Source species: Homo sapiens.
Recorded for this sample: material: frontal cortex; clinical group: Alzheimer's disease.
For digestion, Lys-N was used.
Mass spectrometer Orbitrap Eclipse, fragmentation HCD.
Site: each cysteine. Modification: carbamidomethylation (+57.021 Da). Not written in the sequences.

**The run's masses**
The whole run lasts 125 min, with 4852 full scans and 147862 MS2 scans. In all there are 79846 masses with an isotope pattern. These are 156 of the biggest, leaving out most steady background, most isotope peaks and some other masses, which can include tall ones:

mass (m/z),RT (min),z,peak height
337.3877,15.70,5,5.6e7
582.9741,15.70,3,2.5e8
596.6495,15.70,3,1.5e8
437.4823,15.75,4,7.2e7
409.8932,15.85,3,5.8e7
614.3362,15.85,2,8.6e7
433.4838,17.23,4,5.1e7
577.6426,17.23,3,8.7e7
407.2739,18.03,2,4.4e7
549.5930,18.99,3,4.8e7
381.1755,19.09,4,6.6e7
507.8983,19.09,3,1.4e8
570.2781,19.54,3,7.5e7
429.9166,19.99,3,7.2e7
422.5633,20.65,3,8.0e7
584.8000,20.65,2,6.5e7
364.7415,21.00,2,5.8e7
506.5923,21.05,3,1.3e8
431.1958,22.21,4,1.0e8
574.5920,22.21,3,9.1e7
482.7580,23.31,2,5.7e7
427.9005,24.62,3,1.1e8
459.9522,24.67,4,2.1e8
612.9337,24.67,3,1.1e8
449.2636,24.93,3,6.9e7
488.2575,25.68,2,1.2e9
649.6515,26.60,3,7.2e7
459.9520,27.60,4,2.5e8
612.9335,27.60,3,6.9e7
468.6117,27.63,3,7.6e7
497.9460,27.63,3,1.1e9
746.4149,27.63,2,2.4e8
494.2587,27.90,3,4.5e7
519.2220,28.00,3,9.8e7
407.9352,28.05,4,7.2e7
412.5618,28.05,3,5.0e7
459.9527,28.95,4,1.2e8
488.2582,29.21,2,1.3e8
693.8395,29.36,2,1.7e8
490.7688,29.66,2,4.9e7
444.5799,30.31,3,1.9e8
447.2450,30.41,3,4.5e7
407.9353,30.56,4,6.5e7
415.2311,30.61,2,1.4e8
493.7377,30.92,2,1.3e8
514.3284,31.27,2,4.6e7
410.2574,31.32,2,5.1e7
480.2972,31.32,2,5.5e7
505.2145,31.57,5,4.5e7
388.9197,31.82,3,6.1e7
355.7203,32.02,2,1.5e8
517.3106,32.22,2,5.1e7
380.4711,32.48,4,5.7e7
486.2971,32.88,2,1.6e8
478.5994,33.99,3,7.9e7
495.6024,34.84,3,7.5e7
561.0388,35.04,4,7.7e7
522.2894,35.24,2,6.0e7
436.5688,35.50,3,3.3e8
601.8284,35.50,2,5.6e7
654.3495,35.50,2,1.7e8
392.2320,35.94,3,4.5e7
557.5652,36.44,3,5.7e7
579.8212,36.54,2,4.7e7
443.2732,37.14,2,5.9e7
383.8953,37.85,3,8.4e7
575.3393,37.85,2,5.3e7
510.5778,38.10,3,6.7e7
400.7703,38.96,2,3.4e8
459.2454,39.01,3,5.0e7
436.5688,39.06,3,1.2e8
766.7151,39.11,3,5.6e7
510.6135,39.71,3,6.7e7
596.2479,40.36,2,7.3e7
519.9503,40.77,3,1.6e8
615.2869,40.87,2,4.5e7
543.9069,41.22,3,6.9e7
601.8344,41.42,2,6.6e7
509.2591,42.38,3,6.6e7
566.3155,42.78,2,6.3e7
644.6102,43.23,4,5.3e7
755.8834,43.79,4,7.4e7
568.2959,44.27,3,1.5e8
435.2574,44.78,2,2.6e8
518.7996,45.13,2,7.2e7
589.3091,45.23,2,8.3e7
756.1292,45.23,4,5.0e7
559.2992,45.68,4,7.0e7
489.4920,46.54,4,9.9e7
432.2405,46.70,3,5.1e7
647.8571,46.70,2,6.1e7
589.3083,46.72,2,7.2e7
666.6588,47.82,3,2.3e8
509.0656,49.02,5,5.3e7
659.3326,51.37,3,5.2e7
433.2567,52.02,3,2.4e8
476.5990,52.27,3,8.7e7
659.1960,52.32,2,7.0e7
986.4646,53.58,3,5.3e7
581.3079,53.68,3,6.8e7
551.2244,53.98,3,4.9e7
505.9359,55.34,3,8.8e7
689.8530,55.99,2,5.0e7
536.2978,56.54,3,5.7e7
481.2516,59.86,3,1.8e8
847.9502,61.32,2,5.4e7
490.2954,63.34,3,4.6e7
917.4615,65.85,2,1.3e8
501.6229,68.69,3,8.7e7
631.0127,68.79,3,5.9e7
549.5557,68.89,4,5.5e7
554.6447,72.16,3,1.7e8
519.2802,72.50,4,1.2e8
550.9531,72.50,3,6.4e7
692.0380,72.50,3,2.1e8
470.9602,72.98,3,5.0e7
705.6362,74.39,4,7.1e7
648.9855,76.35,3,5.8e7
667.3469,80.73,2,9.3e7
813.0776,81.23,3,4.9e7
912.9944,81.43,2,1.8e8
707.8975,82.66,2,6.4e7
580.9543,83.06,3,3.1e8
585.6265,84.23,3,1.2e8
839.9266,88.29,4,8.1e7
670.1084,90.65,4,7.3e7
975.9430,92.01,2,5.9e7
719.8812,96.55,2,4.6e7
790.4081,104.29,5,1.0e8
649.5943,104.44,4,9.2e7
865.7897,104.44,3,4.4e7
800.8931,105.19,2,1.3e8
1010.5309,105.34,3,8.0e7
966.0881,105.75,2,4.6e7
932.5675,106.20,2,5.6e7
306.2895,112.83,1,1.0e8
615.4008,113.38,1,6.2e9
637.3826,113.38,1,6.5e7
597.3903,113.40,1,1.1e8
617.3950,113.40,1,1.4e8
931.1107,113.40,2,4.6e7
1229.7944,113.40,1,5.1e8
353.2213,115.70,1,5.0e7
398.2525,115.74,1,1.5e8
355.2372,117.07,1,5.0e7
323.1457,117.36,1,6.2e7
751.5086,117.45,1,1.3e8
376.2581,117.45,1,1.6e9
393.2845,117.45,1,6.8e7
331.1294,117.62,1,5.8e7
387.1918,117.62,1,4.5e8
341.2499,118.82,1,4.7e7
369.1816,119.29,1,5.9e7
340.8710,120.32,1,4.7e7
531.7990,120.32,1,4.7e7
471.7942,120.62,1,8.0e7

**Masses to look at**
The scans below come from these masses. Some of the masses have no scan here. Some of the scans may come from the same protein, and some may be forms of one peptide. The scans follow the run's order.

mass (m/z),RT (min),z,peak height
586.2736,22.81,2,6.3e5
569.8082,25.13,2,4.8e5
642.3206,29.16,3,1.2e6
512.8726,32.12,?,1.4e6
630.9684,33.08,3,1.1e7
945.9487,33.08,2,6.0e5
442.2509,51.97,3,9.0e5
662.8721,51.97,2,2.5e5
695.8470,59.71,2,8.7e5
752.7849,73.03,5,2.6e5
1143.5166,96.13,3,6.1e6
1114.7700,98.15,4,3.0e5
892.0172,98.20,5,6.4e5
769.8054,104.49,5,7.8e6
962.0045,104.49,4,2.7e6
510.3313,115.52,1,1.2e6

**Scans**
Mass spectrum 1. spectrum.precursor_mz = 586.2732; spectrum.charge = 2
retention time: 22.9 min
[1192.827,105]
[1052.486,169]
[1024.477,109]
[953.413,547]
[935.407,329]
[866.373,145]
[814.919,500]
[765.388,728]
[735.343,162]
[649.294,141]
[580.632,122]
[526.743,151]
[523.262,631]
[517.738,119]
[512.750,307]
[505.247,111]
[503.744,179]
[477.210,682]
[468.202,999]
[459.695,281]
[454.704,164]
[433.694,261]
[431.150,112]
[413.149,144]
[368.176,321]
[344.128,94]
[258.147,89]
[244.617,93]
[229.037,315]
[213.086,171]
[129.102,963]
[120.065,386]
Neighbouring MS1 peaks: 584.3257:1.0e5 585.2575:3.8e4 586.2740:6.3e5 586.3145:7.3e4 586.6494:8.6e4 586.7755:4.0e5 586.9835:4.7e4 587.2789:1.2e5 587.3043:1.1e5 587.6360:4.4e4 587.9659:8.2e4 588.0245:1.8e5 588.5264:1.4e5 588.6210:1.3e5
Best candidate: KEQHPDMSVT [firm]
Matched peaks:
mz,ion
120.07,y1
213.09,internal PD
258.15,b2
344.13,internal PDM
368.18,b6++
433.69,b7++
468.20,b8-H2O++
477.21,b8++
505.25,b4-H2O
517.74,b9-H2O++
523.26,b4
526.74,b9++
649.29,y6
735.34,b6
866.37,b7
935.41,b8-H2O
953.41,b8
1052.49,b9

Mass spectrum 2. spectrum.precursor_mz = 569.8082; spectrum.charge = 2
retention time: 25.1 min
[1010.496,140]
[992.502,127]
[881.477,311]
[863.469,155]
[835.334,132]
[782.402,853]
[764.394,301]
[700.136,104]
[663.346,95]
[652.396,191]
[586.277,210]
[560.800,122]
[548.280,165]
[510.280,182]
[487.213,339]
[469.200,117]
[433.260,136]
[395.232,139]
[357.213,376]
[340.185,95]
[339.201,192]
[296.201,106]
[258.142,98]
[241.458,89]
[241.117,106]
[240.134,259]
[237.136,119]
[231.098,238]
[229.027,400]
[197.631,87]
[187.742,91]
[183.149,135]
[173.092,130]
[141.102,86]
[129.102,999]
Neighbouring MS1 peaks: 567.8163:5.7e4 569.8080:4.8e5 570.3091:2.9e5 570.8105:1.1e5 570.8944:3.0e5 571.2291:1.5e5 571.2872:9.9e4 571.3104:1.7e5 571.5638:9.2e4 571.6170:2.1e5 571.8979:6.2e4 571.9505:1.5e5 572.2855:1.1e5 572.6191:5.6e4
Best candidate: KEVPVVHTET [firm]
Matched peaks:
mz,ion
231.10,y2-H2O
240.13,b2-H2O
241.12,b2-NH3
258.14,b2
339.20,b3-H2O
340.19,b3-NH3
357.21,b3
395.23,b7++
469.20,y4-H2O
487.21,y4
510.28,b9++
560.80,precursor-H2O++
586.28,y5
652.40,b6
663.35,internal PVVHTE
764.39,y7-H2O
782.40,y7
863.47,y8-H2O
881.48,y8
992.50,y9-H2O
1010.50,y9

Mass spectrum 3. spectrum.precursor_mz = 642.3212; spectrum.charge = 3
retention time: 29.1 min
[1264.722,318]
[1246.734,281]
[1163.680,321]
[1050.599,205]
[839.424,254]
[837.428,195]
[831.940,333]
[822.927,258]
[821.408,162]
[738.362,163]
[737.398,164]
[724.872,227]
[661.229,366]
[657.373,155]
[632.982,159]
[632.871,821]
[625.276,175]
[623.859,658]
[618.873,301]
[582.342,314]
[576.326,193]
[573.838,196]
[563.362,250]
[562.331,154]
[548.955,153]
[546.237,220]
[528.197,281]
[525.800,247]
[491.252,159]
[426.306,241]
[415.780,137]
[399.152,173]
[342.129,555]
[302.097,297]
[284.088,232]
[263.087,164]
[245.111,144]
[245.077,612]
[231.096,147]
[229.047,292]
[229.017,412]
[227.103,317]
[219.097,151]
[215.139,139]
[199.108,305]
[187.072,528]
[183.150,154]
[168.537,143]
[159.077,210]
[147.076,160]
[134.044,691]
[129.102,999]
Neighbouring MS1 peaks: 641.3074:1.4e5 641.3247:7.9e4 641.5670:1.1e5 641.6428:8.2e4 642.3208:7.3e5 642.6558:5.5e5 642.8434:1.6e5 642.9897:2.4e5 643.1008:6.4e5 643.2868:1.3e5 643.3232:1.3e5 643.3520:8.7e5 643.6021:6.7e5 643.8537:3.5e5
Best candidate: KVVVHKETEITPEDGED [good]
Matched peaks:
mz,ion
134.04,y1
159.08,internal GE-CO
187.07,internal GE
199.11,internal TP
215.14,internal IT
227.10,internal PE
231.10,internal ET
245.08,y2-H2O
263.09,y2
302.10,y3-H2O
342.13,internal PED
399.15,internal PEDG
426.31,b4
525.80,b9++
528.20,internal PEDGE
563.36,b5
573.84,b10-NH3++
582.34,b10++
623.86,b11-H2O++
632.87,b11++
661.23,y6
737.40,b13-NH3++
822.93,b15-H2O++
831.94,b15++
1050.60,b9
1163.68,b10
1246.73,b11-H2O
1264.72,b11

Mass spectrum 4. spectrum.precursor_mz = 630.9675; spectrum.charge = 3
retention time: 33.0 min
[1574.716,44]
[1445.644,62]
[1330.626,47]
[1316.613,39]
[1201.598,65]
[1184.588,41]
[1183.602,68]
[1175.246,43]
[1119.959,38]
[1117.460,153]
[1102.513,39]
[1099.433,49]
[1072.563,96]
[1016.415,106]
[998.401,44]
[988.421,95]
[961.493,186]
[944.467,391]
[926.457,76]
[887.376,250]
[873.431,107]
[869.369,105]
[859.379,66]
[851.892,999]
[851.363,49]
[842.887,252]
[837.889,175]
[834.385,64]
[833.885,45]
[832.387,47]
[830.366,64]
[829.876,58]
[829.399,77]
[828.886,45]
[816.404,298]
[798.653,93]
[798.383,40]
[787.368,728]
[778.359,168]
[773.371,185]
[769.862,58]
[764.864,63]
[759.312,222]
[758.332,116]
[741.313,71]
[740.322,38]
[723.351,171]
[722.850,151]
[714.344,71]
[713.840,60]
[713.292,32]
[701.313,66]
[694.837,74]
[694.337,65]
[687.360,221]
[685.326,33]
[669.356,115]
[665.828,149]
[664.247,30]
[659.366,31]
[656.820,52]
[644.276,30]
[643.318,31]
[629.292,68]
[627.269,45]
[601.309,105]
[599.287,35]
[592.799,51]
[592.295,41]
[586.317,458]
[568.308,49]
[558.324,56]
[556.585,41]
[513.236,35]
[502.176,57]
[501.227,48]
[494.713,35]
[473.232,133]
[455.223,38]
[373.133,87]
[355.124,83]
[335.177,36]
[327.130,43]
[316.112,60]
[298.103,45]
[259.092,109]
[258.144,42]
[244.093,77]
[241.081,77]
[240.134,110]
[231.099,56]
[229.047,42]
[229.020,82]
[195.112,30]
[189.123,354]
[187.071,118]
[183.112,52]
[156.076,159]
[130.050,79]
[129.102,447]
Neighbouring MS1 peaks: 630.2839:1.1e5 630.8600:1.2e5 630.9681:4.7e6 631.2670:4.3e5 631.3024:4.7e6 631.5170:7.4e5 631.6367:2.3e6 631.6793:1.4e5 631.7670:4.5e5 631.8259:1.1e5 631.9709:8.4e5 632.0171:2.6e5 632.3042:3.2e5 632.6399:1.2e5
Best candidate: KEGSALTEGAKEEGGEEVA [firm]
Matched peaks:
mz,ion
187.07,internal EG
189.12,y2
231.10,internal TE
240.13,b2-H2O
241.08,internal EE-H2O
244.09,internal EGG
258.14,b2
259.09,internal EE
298.10,internal EEG-H2O
316.11,internal EEG
335.18,b7-H2O++
373.13,internal EEGG
455.22,b5-H2O
473.23,b5
501.23,y10-NH3++
558.32,a6
568.31,b6-H2O
586.32,b6
592.30,b12-H2O++
592.80,b12-NH3++
601.31,b12++
656.82,b13-H2O++
659.37,a7
665.83,b13++
669.36,b7-H2O
685.33,b14-H2O++
687.36,b7
694.34,b14++
694.84,b14++ isotope
701.31,y14-NH3++
713.84,b15-H2O++
714.34,b15-NH3++
722.85,b15++
723.35,b15++ isotope
778.36,b16-H2O++
787.37,b16++
816.40,b8
842.89,b17-H2O++
851.89,b17++
873.43,b9
926.46,b10-H2O
944.47,b10
1072.56,b11
1183.60,b12-H2O
1184.59,b12-NH3
1201.60,b12

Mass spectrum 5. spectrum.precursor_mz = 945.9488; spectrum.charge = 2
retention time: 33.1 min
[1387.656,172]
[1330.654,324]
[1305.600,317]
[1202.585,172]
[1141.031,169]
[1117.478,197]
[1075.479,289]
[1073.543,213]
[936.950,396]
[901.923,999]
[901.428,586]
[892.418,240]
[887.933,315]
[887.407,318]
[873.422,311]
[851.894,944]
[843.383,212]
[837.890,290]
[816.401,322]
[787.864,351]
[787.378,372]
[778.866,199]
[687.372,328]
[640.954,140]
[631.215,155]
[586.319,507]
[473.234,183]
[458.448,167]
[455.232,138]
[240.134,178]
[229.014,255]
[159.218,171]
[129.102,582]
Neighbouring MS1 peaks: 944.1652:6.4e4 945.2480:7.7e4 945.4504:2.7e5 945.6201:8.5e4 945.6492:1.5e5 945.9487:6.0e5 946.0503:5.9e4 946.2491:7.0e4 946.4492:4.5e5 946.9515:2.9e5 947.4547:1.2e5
Same neutral mass as scan 4, at another charge and at about the same time. Recurring here: that scan's b5, b6, b7, b8, b9, b16++ and b17++.
Best candidate: KEGSALTEGAKEEGGEEVA [firm]
Matched peaks:
mz,ion
240.13,b2-H2O
455.23,b5-H2O
473.23,b5
586.32,b6
687.37,b7
778.87,b16-NH3++
787.38,b16++
816.40,b8
843.38,b17-NH3++
851.89,b17++
873.42,b9
892.42,b18-H2O++
901.43,b18++
901.92,b18++ isotope
936.95,precursor-H2O++
1075.48,y11
1305.60,y13
1330.65,b13
1387.66,b14

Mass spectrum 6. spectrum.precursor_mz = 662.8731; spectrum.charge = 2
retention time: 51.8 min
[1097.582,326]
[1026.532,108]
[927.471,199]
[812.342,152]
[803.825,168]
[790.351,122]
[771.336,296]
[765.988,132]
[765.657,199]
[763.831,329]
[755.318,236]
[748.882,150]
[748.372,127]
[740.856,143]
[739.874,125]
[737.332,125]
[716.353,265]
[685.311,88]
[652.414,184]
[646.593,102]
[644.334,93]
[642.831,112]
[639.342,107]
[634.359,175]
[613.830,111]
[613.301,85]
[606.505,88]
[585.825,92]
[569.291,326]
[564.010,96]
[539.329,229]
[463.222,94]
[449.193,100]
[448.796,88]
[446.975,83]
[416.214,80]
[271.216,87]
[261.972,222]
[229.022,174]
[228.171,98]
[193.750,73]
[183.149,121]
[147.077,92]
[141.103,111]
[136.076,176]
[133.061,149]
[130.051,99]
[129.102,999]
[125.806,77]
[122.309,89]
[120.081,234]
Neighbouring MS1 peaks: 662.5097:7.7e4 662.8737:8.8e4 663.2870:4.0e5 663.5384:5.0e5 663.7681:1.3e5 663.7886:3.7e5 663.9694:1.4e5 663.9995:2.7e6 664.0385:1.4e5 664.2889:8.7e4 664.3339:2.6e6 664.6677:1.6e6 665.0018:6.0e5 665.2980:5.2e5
Best candidate: KVAVCDIPPRGL [good]
Matched peaks:
mz,ion
228.17,b2
271.22,a3
539.33,y5
652.41,y6
927.47,y8
1026.53,y9
1097.58,y10

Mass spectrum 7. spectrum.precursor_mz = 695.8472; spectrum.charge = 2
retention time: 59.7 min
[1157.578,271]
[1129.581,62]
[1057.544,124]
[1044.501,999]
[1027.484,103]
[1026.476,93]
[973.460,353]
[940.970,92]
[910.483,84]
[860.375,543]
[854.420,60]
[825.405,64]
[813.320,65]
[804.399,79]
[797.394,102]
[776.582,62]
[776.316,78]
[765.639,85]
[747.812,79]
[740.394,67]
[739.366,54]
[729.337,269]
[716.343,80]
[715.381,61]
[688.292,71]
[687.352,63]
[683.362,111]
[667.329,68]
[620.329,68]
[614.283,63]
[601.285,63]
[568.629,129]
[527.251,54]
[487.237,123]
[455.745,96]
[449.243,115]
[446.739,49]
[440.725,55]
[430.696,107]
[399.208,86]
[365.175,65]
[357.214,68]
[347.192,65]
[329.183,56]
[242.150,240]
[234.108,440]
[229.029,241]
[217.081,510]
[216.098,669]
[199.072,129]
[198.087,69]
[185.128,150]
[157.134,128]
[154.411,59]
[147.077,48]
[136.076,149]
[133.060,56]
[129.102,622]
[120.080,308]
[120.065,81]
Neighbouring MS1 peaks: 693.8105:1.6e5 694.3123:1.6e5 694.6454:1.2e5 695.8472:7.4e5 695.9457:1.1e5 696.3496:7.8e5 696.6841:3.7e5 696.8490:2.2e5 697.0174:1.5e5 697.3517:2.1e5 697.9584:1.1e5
Best candidate: KEVDEQMLAIQS [firm]
Matched peaks:
mz,ion
157.13,internal LA-CO
185.13,internal LA
216.10,y2-H2O
217.08,y2-NH3
234.11,y2
242.15,internal IQ
329.18,y3-H2O
347.19,y3
357.21,b3
365.18,b6++
430.70,b7++
487.24,b8++
601.29,b5
729.34,b6
860.38,b7
973.46,b8
1026.48,b9-H2O
1027.48,b9-NH3
1044.50,b9
1157.58,b10

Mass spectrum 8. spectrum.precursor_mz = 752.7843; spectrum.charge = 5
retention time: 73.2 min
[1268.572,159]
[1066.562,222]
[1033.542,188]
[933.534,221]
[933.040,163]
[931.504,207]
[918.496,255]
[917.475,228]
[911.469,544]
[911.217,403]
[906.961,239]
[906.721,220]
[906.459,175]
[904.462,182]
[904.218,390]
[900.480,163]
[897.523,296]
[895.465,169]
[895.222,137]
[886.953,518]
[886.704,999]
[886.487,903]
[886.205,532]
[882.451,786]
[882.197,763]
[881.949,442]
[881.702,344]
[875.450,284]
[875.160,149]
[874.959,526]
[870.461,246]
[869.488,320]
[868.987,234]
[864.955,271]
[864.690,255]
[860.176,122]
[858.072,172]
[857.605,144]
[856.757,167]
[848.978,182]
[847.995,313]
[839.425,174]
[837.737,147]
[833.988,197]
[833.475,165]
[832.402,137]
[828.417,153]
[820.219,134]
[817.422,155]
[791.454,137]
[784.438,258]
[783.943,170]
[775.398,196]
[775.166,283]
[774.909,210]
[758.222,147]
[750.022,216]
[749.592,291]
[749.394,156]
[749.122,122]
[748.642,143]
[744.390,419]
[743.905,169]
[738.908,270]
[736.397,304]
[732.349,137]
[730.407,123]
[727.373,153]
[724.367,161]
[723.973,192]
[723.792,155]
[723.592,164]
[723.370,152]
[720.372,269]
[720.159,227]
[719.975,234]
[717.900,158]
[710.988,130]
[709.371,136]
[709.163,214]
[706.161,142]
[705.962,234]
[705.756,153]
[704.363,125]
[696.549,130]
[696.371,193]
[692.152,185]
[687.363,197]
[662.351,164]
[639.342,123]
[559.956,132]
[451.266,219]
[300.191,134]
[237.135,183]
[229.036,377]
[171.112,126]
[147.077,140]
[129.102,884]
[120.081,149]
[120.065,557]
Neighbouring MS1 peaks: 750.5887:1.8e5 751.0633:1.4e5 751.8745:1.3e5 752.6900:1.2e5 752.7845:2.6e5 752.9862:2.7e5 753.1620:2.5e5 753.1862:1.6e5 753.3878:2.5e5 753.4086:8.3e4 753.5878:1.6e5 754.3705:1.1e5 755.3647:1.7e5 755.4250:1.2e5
Best candidate: KRIVITGDADIDHDQALAQAIKEAKEQHPDM(+15.99)SVT [tentative]
Matched peaks:
mz,ion
120.07,y1
559.96,b15+++
709.37,b13-NH3++
717.90,b13++
749.39,precursor-NH3^5
749.59,precursor-NH3^5 isotope
775.40,b14++
839.43,b15++
874.96,b16++
931.50,b17++
1066.56,b20++

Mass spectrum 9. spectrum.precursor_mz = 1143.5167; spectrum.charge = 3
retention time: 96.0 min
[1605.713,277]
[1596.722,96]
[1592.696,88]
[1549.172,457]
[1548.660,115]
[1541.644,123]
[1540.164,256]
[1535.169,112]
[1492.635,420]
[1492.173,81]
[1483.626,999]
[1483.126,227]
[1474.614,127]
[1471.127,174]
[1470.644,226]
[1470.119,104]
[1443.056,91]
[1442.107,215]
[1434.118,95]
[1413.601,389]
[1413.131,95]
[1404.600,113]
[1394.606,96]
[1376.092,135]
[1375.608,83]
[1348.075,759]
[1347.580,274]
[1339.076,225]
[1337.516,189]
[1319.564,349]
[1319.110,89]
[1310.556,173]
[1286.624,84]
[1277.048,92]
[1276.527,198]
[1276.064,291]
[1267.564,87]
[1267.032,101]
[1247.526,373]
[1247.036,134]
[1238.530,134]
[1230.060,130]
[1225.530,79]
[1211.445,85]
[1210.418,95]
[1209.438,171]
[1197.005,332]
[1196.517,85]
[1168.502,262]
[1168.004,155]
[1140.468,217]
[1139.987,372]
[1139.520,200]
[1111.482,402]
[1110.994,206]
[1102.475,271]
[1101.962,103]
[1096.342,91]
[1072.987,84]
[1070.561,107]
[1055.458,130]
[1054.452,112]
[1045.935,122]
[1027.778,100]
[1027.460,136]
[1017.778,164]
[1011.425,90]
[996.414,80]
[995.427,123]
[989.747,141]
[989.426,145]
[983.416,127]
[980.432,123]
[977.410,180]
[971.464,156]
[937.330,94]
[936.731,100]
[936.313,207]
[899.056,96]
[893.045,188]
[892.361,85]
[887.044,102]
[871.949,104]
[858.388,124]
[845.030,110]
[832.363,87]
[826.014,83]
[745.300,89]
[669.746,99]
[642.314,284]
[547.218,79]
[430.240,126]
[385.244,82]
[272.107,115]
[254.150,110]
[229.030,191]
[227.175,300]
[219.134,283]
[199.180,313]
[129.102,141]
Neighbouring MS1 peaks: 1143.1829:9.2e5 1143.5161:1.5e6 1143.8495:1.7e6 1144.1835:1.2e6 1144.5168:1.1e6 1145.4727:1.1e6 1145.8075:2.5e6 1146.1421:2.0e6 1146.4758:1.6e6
Best candidate: KECENCDCLQ(+0.98)GFQLTHSLGGGTGSGMGTLLIS [tentative] / KECENCDCLQGFQ(+0.98)LTHSLGGGTGSGMGTLLIS [tentative]
The fragments leave the site open.
Matched peaks, assuming the first:
mz,ion
199.18,internal LL-CO
219.13,y2
227.18,internal LL
547.22,b4
669.75,b10++
892.36,b14++
936.31,b7
1011.43,b16++
1045.94,b17-H2O++
1096.34,b8
1102.48,b18-H2O++
1111.48,b18++
1139.99,b19++
1168.50,b20++
1197.01,b21++
1209.44,b9
1238.53,b22-H2O++
1247.53,b22++
1267.03,b23-H2O++
1276.06,b23++
1310.56,b24-H2O++
1319.56,b24++
1339.08,b25-H2O++
1348.08,b25++
1404.60,b26-H2O++
1413.60,b26++
1442.11,b27++
1483.63,b28-H2O++
1492.64,b28++
1540.16,b29-H2O++
1549.17,b29++
1596.72,b30-H2O++
1605.71,b30++

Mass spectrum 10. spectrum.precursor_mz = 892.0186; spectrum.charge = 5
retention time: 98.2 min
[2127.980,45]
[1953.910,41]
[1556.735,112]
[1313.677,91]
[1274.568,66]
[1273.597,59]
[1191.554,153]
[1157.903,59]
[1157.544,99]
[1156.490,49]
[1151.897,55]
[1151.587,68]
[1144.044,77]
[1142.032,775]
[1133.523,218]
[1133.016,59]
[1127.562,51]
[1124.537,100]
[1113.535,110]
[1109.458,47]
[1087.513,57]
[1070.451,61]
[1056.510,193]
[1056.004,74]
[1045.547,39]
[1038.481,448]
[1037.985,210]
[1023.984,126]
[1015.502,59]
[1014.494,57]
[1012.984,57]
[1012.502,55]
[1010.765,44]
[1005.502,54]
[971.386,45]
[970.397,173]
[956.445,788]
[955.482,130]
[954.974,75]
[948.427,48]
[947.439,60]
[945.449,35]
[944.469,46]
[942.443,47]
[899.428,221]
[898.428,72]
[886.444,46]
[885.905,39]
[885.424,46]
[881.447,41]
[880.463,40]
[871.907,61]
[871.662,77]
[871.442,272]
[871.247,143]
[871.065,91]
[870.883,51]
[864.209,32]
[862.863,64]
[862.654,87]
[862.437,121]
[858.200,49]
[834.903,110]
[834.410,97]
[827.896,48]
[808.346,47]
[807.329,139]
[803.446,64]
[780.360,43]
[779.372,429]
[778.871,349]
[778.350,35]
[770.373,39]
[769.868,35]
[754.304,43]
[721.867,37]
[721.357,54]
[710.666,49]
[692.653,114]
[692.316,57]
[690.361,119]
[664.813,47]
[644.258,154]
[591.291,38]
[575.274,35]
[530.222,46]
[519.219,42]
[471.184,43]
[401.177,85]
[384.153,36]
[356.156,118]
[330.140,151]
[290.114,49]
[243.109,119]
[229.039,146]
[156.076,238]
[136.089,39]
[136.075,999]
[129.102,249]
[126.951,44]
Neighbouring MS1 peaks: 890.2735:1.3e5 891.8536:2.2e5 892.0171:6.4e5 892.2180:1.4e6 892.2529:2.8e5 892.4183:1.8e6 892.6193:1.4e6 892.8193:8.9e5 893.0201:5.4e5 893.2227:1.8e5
Best candidate: KFWEVISDEHGIDPSGNYVGDSDLQLERISVYYNEASSH [firm]
Matched peaks:
mz,ion
136.08,Imm-Y
156.08,y1
243.11,y2
330.14,y3
356.16,internal PSGN
401.18,y4
519.22,internal PSGNY
530.22,y5
591.29,b4
644.26,y6
664.81,b11++
690.36,b5
692.32,b18+++
692.65,b18+++ isotope
721.36,b12++
769.87,b13-H2O++
770.37,b13-H2O++ isotope
778.87,b13++
779.37,b13++ isotope
803.45,b6
807.33,y7
834.41,y14++
898.43,y15++
899.43,b16++
947.44,b17-H2O++
954.97,y16++
955.48,y16++ isotope
956.45,b17++
970.40,y8
1005.50,b8
1012.50,y17++
1037.99,b18++
1038.48,b18++ isotope
1056.00,y18++
1087.51,b19++
1113.54,y19++
1133.02,y20-H2O++
1133.52,y20-NH3++
1142.03,y20++
1156.49,y10
1191.55,y21++
1274.57,b23++
1556.74,b13

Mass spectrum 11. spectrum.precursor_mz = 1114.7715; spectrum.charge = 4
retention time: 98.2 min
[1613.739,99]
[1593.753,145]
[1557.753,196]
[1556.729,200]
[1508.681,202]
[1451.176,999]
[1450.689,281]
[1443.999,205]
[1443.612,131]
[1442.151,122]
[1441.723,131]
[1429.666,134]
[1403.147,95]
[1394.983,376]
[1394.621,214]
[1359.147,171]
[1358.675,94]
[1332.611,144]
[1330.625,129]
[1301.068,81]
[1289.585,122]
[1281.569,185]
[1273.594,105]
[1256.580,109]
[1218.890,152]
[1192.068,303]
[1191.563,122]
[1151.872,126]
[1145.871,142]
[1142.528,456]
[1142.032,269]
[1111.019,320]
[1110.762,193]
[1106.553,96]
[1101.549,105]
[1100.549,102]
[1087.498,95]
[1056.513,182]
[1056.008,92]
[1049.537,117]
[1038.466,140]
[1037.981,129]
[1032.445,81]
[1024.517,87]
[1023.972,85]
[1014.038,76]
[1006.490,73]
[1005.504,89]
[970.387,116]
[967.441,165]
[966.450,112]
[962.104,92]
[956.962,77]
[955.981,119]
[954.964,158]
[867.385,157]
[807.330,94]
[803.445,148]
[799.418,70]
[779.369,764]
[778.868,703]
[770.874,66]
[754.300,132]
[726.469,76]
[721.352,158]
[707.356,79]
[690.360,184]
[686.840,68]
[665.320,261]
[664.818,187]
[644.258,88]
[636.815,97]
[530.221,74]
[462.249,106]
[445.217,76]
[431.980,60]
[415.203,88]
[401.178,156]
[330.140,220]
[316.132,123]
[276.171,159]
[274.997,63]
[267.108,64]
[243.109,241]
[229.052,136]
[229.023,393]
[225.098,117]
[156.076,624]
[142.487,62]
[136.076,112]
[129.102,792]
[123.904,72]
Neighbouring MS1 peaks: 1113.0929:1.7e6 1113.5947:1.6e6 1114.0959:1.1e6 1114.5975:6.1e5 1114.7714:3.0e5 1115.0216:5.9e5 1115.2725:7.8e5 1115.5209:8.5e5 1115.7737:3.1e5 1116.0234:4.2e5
Same neutral mass as scan 10, at another charge and at about the same time. The peaks in common include that scan's y5, y6, y7, y8, y16++, y18++, y20++ and y21++.
Best candidate: KFWEVISDEHGIDPSGNYVGDSDLQLERISVYYNEASSH [firm]
Matched peaks:
mz,ion
136.08,Imm-Y
156.08,y1
225.10,y2-H2O
243.11,y2
276.17,b2
330.14,y3
401.18,y4
445.22,b3-NH3
462.25,b3
530.22,y5
644.26,y6
664.82,b11++
665.32,b11++ isotope
690.36,b5
721.35,b12++
778.87,b13++
779.37,b13++ isotope
803.45,b6
807.33,y7
954.96,y16++
967.44,y26+++
970.39,y8
1005.50,b8
1037.98,b18++
1056.01,y18++
1056.51,y18++ isotope
1087.50,b19++
1142.03,y20++
1142.53,y20++ isotope
1191.56,y21++
1192.07,y21++ isotope
1441.72,b12
1442.15,y26-NH3++
1450.69,y26++
1556.73,b13

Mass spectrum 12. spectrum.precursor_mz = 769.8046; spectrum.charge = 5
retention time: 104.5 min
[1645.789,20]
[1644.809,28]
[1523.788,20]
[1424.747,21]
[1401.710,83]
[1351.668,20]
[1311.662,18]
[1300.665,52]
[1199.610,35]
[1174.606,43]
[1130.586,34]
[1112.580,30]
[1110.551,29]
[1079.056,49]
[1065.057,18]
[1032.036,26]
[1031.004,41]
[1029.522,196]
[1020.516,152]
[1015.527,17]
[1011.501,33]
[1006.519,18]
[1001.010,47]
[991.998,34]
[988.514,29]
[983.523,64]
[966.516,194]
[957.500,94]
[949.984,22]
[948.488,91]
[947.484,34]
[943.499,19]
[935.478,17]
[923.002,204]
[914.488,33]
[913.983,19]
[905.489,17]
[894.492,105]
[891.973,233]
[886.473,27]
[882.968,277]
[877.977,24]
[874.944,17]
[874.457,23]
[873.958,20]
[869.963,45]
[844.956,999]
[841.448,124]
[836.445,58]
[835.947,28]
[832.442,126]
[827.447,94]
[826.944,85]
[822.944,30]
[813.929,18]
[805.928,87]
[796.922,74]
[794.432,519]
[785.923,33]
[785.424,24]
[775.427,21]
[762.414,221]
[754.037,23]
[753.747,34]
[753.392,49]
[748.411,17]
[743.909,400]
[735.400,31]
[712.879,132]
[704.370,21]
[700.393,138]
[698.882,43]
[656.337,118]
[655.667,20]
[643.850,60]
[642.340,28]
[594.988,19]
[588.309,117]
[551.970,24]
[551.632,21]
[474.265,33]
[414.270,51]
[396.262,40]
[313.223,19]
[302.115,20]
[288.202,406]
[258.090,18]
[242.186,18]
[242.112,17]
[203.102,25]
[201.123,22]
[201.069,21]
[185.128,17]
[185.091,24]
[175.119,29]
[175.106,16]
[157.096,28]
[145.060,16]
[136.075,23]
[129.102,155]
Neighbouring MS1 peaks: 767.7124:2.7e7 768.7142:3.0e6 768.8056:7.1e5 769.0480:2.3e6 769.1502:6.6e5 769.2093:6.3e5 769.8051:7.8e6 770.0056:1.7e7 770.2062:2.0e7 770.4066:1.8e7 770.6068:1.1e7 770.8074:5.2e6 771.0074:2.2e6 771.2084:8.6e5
Best candidate: KLATPTYGDLNHLVSATMSGVTTSLRFPGQLNADLR [firm]
Matched peaks:
mz,ion
129.10,internal GV-CO
136.08,Imm-Y
145.06,internal SG
157.10,internal GV
175.11,internal TT-CO
175.12,y1
185.09,internal TT-H2O
185.13,internal LA
201.12,internal VT
203.10,internal TT
242.19,b2
288.20,y2
313.22,b3
396.26,b4-H2O
414.27,b4
474.27,y4
588.31,y5
594.99,b17+++
643.85,y11++
656.34,b12++
700.39,y12++
704.37,b13-NH3++
712.88,b13++
735.40,y13-NH3++
743.91,y13++
753.39,b22+++
762.41,b14++
775.43,b7
785.42,y14-H2O++
785.92,y14-NH3++
794.43,y14++
796.92,b15-H2O++
805.93,b15++
835.95,y15-H2O++
836.45,y15-NH3++
841.45,b16++
844.96,y15++
882.97,b17-H2O++
886.47,y8
891.97,b17++
894.49,y16++
914.49,y17-NH3++
923.00,y17++
947.48,b9
948.49,b18-H2O++
957.50,b18++
966.52,y18++
983.52,y9
992.00,b19-H2O++
1001.01,b19++
1020.52,b20-H2O++
1029.52,b20++
1032.04,y19++
1079.06,b21++
1112.58,y10-H2O
1130.59,y10
1174.61,b11
1311.66,b12
1424.75,b13

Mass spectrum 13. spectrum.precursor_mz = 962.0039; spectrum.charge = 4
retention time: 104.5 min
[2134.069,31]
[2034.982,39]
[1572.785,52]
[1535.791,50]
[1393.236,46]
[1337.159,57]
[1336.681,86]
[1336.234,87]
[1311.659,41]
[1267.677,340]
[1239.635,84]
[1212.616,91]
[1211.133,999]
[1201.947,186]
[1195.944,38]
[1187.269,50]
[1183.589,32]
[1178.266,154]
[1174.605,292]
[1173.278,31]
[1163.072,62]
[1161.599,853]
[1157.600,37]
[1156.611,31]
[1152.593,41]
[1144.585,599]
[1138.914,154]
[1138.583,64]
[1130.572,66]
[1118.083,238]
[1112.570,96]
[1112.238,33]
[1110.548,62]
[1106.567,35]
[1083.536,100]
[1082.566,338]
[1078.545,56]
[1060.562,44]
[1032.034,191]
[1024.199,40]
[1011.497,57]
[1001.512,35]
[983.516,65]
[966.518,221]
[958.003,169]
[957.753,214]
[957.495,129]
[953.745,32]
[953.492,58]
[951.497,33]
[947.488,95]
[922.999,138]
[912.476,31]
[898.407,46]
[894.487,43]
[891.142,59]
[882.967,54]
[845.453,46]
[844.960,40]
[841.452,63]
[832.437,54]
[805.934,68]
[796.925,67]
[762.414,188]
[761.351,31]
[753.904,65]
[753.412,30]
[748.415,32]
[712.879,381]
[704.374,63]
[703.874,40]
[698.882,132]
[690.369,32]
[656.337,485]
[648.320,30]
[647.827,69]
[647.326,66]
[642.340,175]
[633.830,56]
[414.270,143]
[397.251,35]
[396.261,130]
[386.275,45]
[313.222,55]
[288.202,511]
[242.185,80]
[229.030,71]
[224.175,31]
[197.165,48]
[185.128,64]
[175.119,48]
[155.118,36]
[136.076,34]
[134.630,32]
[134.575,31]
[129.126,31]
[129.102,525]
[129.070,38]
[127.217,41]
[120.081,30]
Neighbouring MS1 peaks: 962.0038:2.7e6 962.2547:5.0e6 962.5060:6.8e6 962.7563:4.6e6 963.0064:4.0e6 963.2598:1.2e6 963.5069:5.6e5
The same neutral mass as scan 12, in a different charge state and at about the same time. Recurring here: that scan's y1, y2, y9, y15++, y16++, y17++, y18++ and y19++.
Best candidate: KLATPTYGDLNHLVSATMSGVTTSLRFPGQLNADLR [firm]
Matched peaks:
mz,ion
120.08,Imm-F
136.08,Imm-Y
175.12,y1
185.13,internal LA
224.18,b2-H2O
242.19,b2
288.20,y2
313.22,b3
386.28,a4
396.26,b4-H2O
397.25,b4-NH3
414.27,b4
647.33,b12-H2O++
647.83,b12-NH3++
656.34,b12++
703.87,b13-H2O++
704.37,b13-NH3++
712.88,b13++
753.41,b14-H2O++
753.90,b14-NH3++
762.41,b14++
796.93,b15-H2O++
805.93,b15++
832.44,b16-H2O++
841.45,b16++
844.96,y15++
845.45,y24+++
882.97,b17-H2O++
891.14,y25+++
894.49,y16++
923.00,y17++
947.49,b9
957.50,b18++
957.75,precursor-NH3++++
958.00,y18-NH3++
966.52,y18++
983.52,y9
1024.20,y29+++
1032.03,y19++
1060.56,b10
1078.55,y30+++
1082.57,y20++
1112.24,y31+++
1112.57,y10-H2O
1118.08,y21++
1144.59,y32+++
1152.59,y22-H2O++
1156.61,b11-H2O
1157.60,b11-NH3
1161.60,y22++
1174.61,b11
1178.27,y33+++
1201.95,y34+++
1211.13,y23++
1239.64,y35+++
1267.68,y24++
1311.66,b12
1393.24,y26++
1535.79,y29++
1572.79,b30++

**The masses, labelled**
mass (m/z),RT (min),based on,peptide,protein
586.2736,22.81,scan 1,KEQHPDMSVT,EPB41L3 (or a close relative)
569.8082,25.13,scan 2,KEVPVVHTET,EPB41L3
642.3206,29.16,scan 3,KVVVHKETEITPEDGED,EPB41L3
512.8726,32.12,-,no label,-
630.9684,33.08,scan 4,KEGSALTEGAKEEGGEEVA,EPB41L3
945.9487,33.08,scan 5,KEGSALTEGAKEEGGEEVA,EPB41L3
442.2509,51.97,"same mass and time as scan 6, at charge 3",KVAVCDIPPRGL,TUBB3 (or a close relative)
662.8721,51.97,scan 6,KVAVCDIPPRGL,TUBB3 (or a close relative)
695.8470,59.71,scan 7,KEVDEQMLAIQS,TUBB3 (or a close relative)
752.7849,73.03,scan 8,KRIVITGDADIDHDQALAQAIKEAKEQHPDM(+15.99)SVT (uncertain),"EPB41L3, if the peptide is right"
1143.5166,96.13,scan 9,KECENCDCLQ(+0.98)GFQLTHSLGGGTGSGMGTLLIS (site uncertain),TUBB3
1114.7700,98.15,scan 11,KFWEVISDEHGIDPSGNYVGDSDLQLERISVYYNEASSH,TUBB3
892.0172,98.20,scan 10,KFWEVISDEHGIDPSGNYVGDSDLQLERISVYYNEASSH,TUBB3
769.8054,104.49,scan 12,KLATPTYGDLNHLVSATMSGVTTSLRFPGQLNADLR,TUBB3
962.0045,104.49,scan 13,KLATPTYGDLNHLVSATMSGVTTSLRFPGQLNADLR,TUBB3
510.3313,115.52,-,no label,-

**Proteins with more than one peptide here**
- Scans 1, 2, 3, 4 and 5: 4 peptides of Band 4.1-like protein 3 (EPB41L3, Q9Y2J2). These scans cover residues 892-910, 973-982 and 1061-1087 of its 1087 residues. 1 of the peptides could also come from a close relative. Scan 8 may belong here too.
- Scans 6, 7, 9, 10, 11, 12 and 13: 5 peptides of Tubulin beta-3 chain (TUBB3, Q13509). These scans cover residues 19-57, 122-153, 216-251, 324-335 and 350-361 of its 450 residues. 2 of the peptides could also come from a close relative.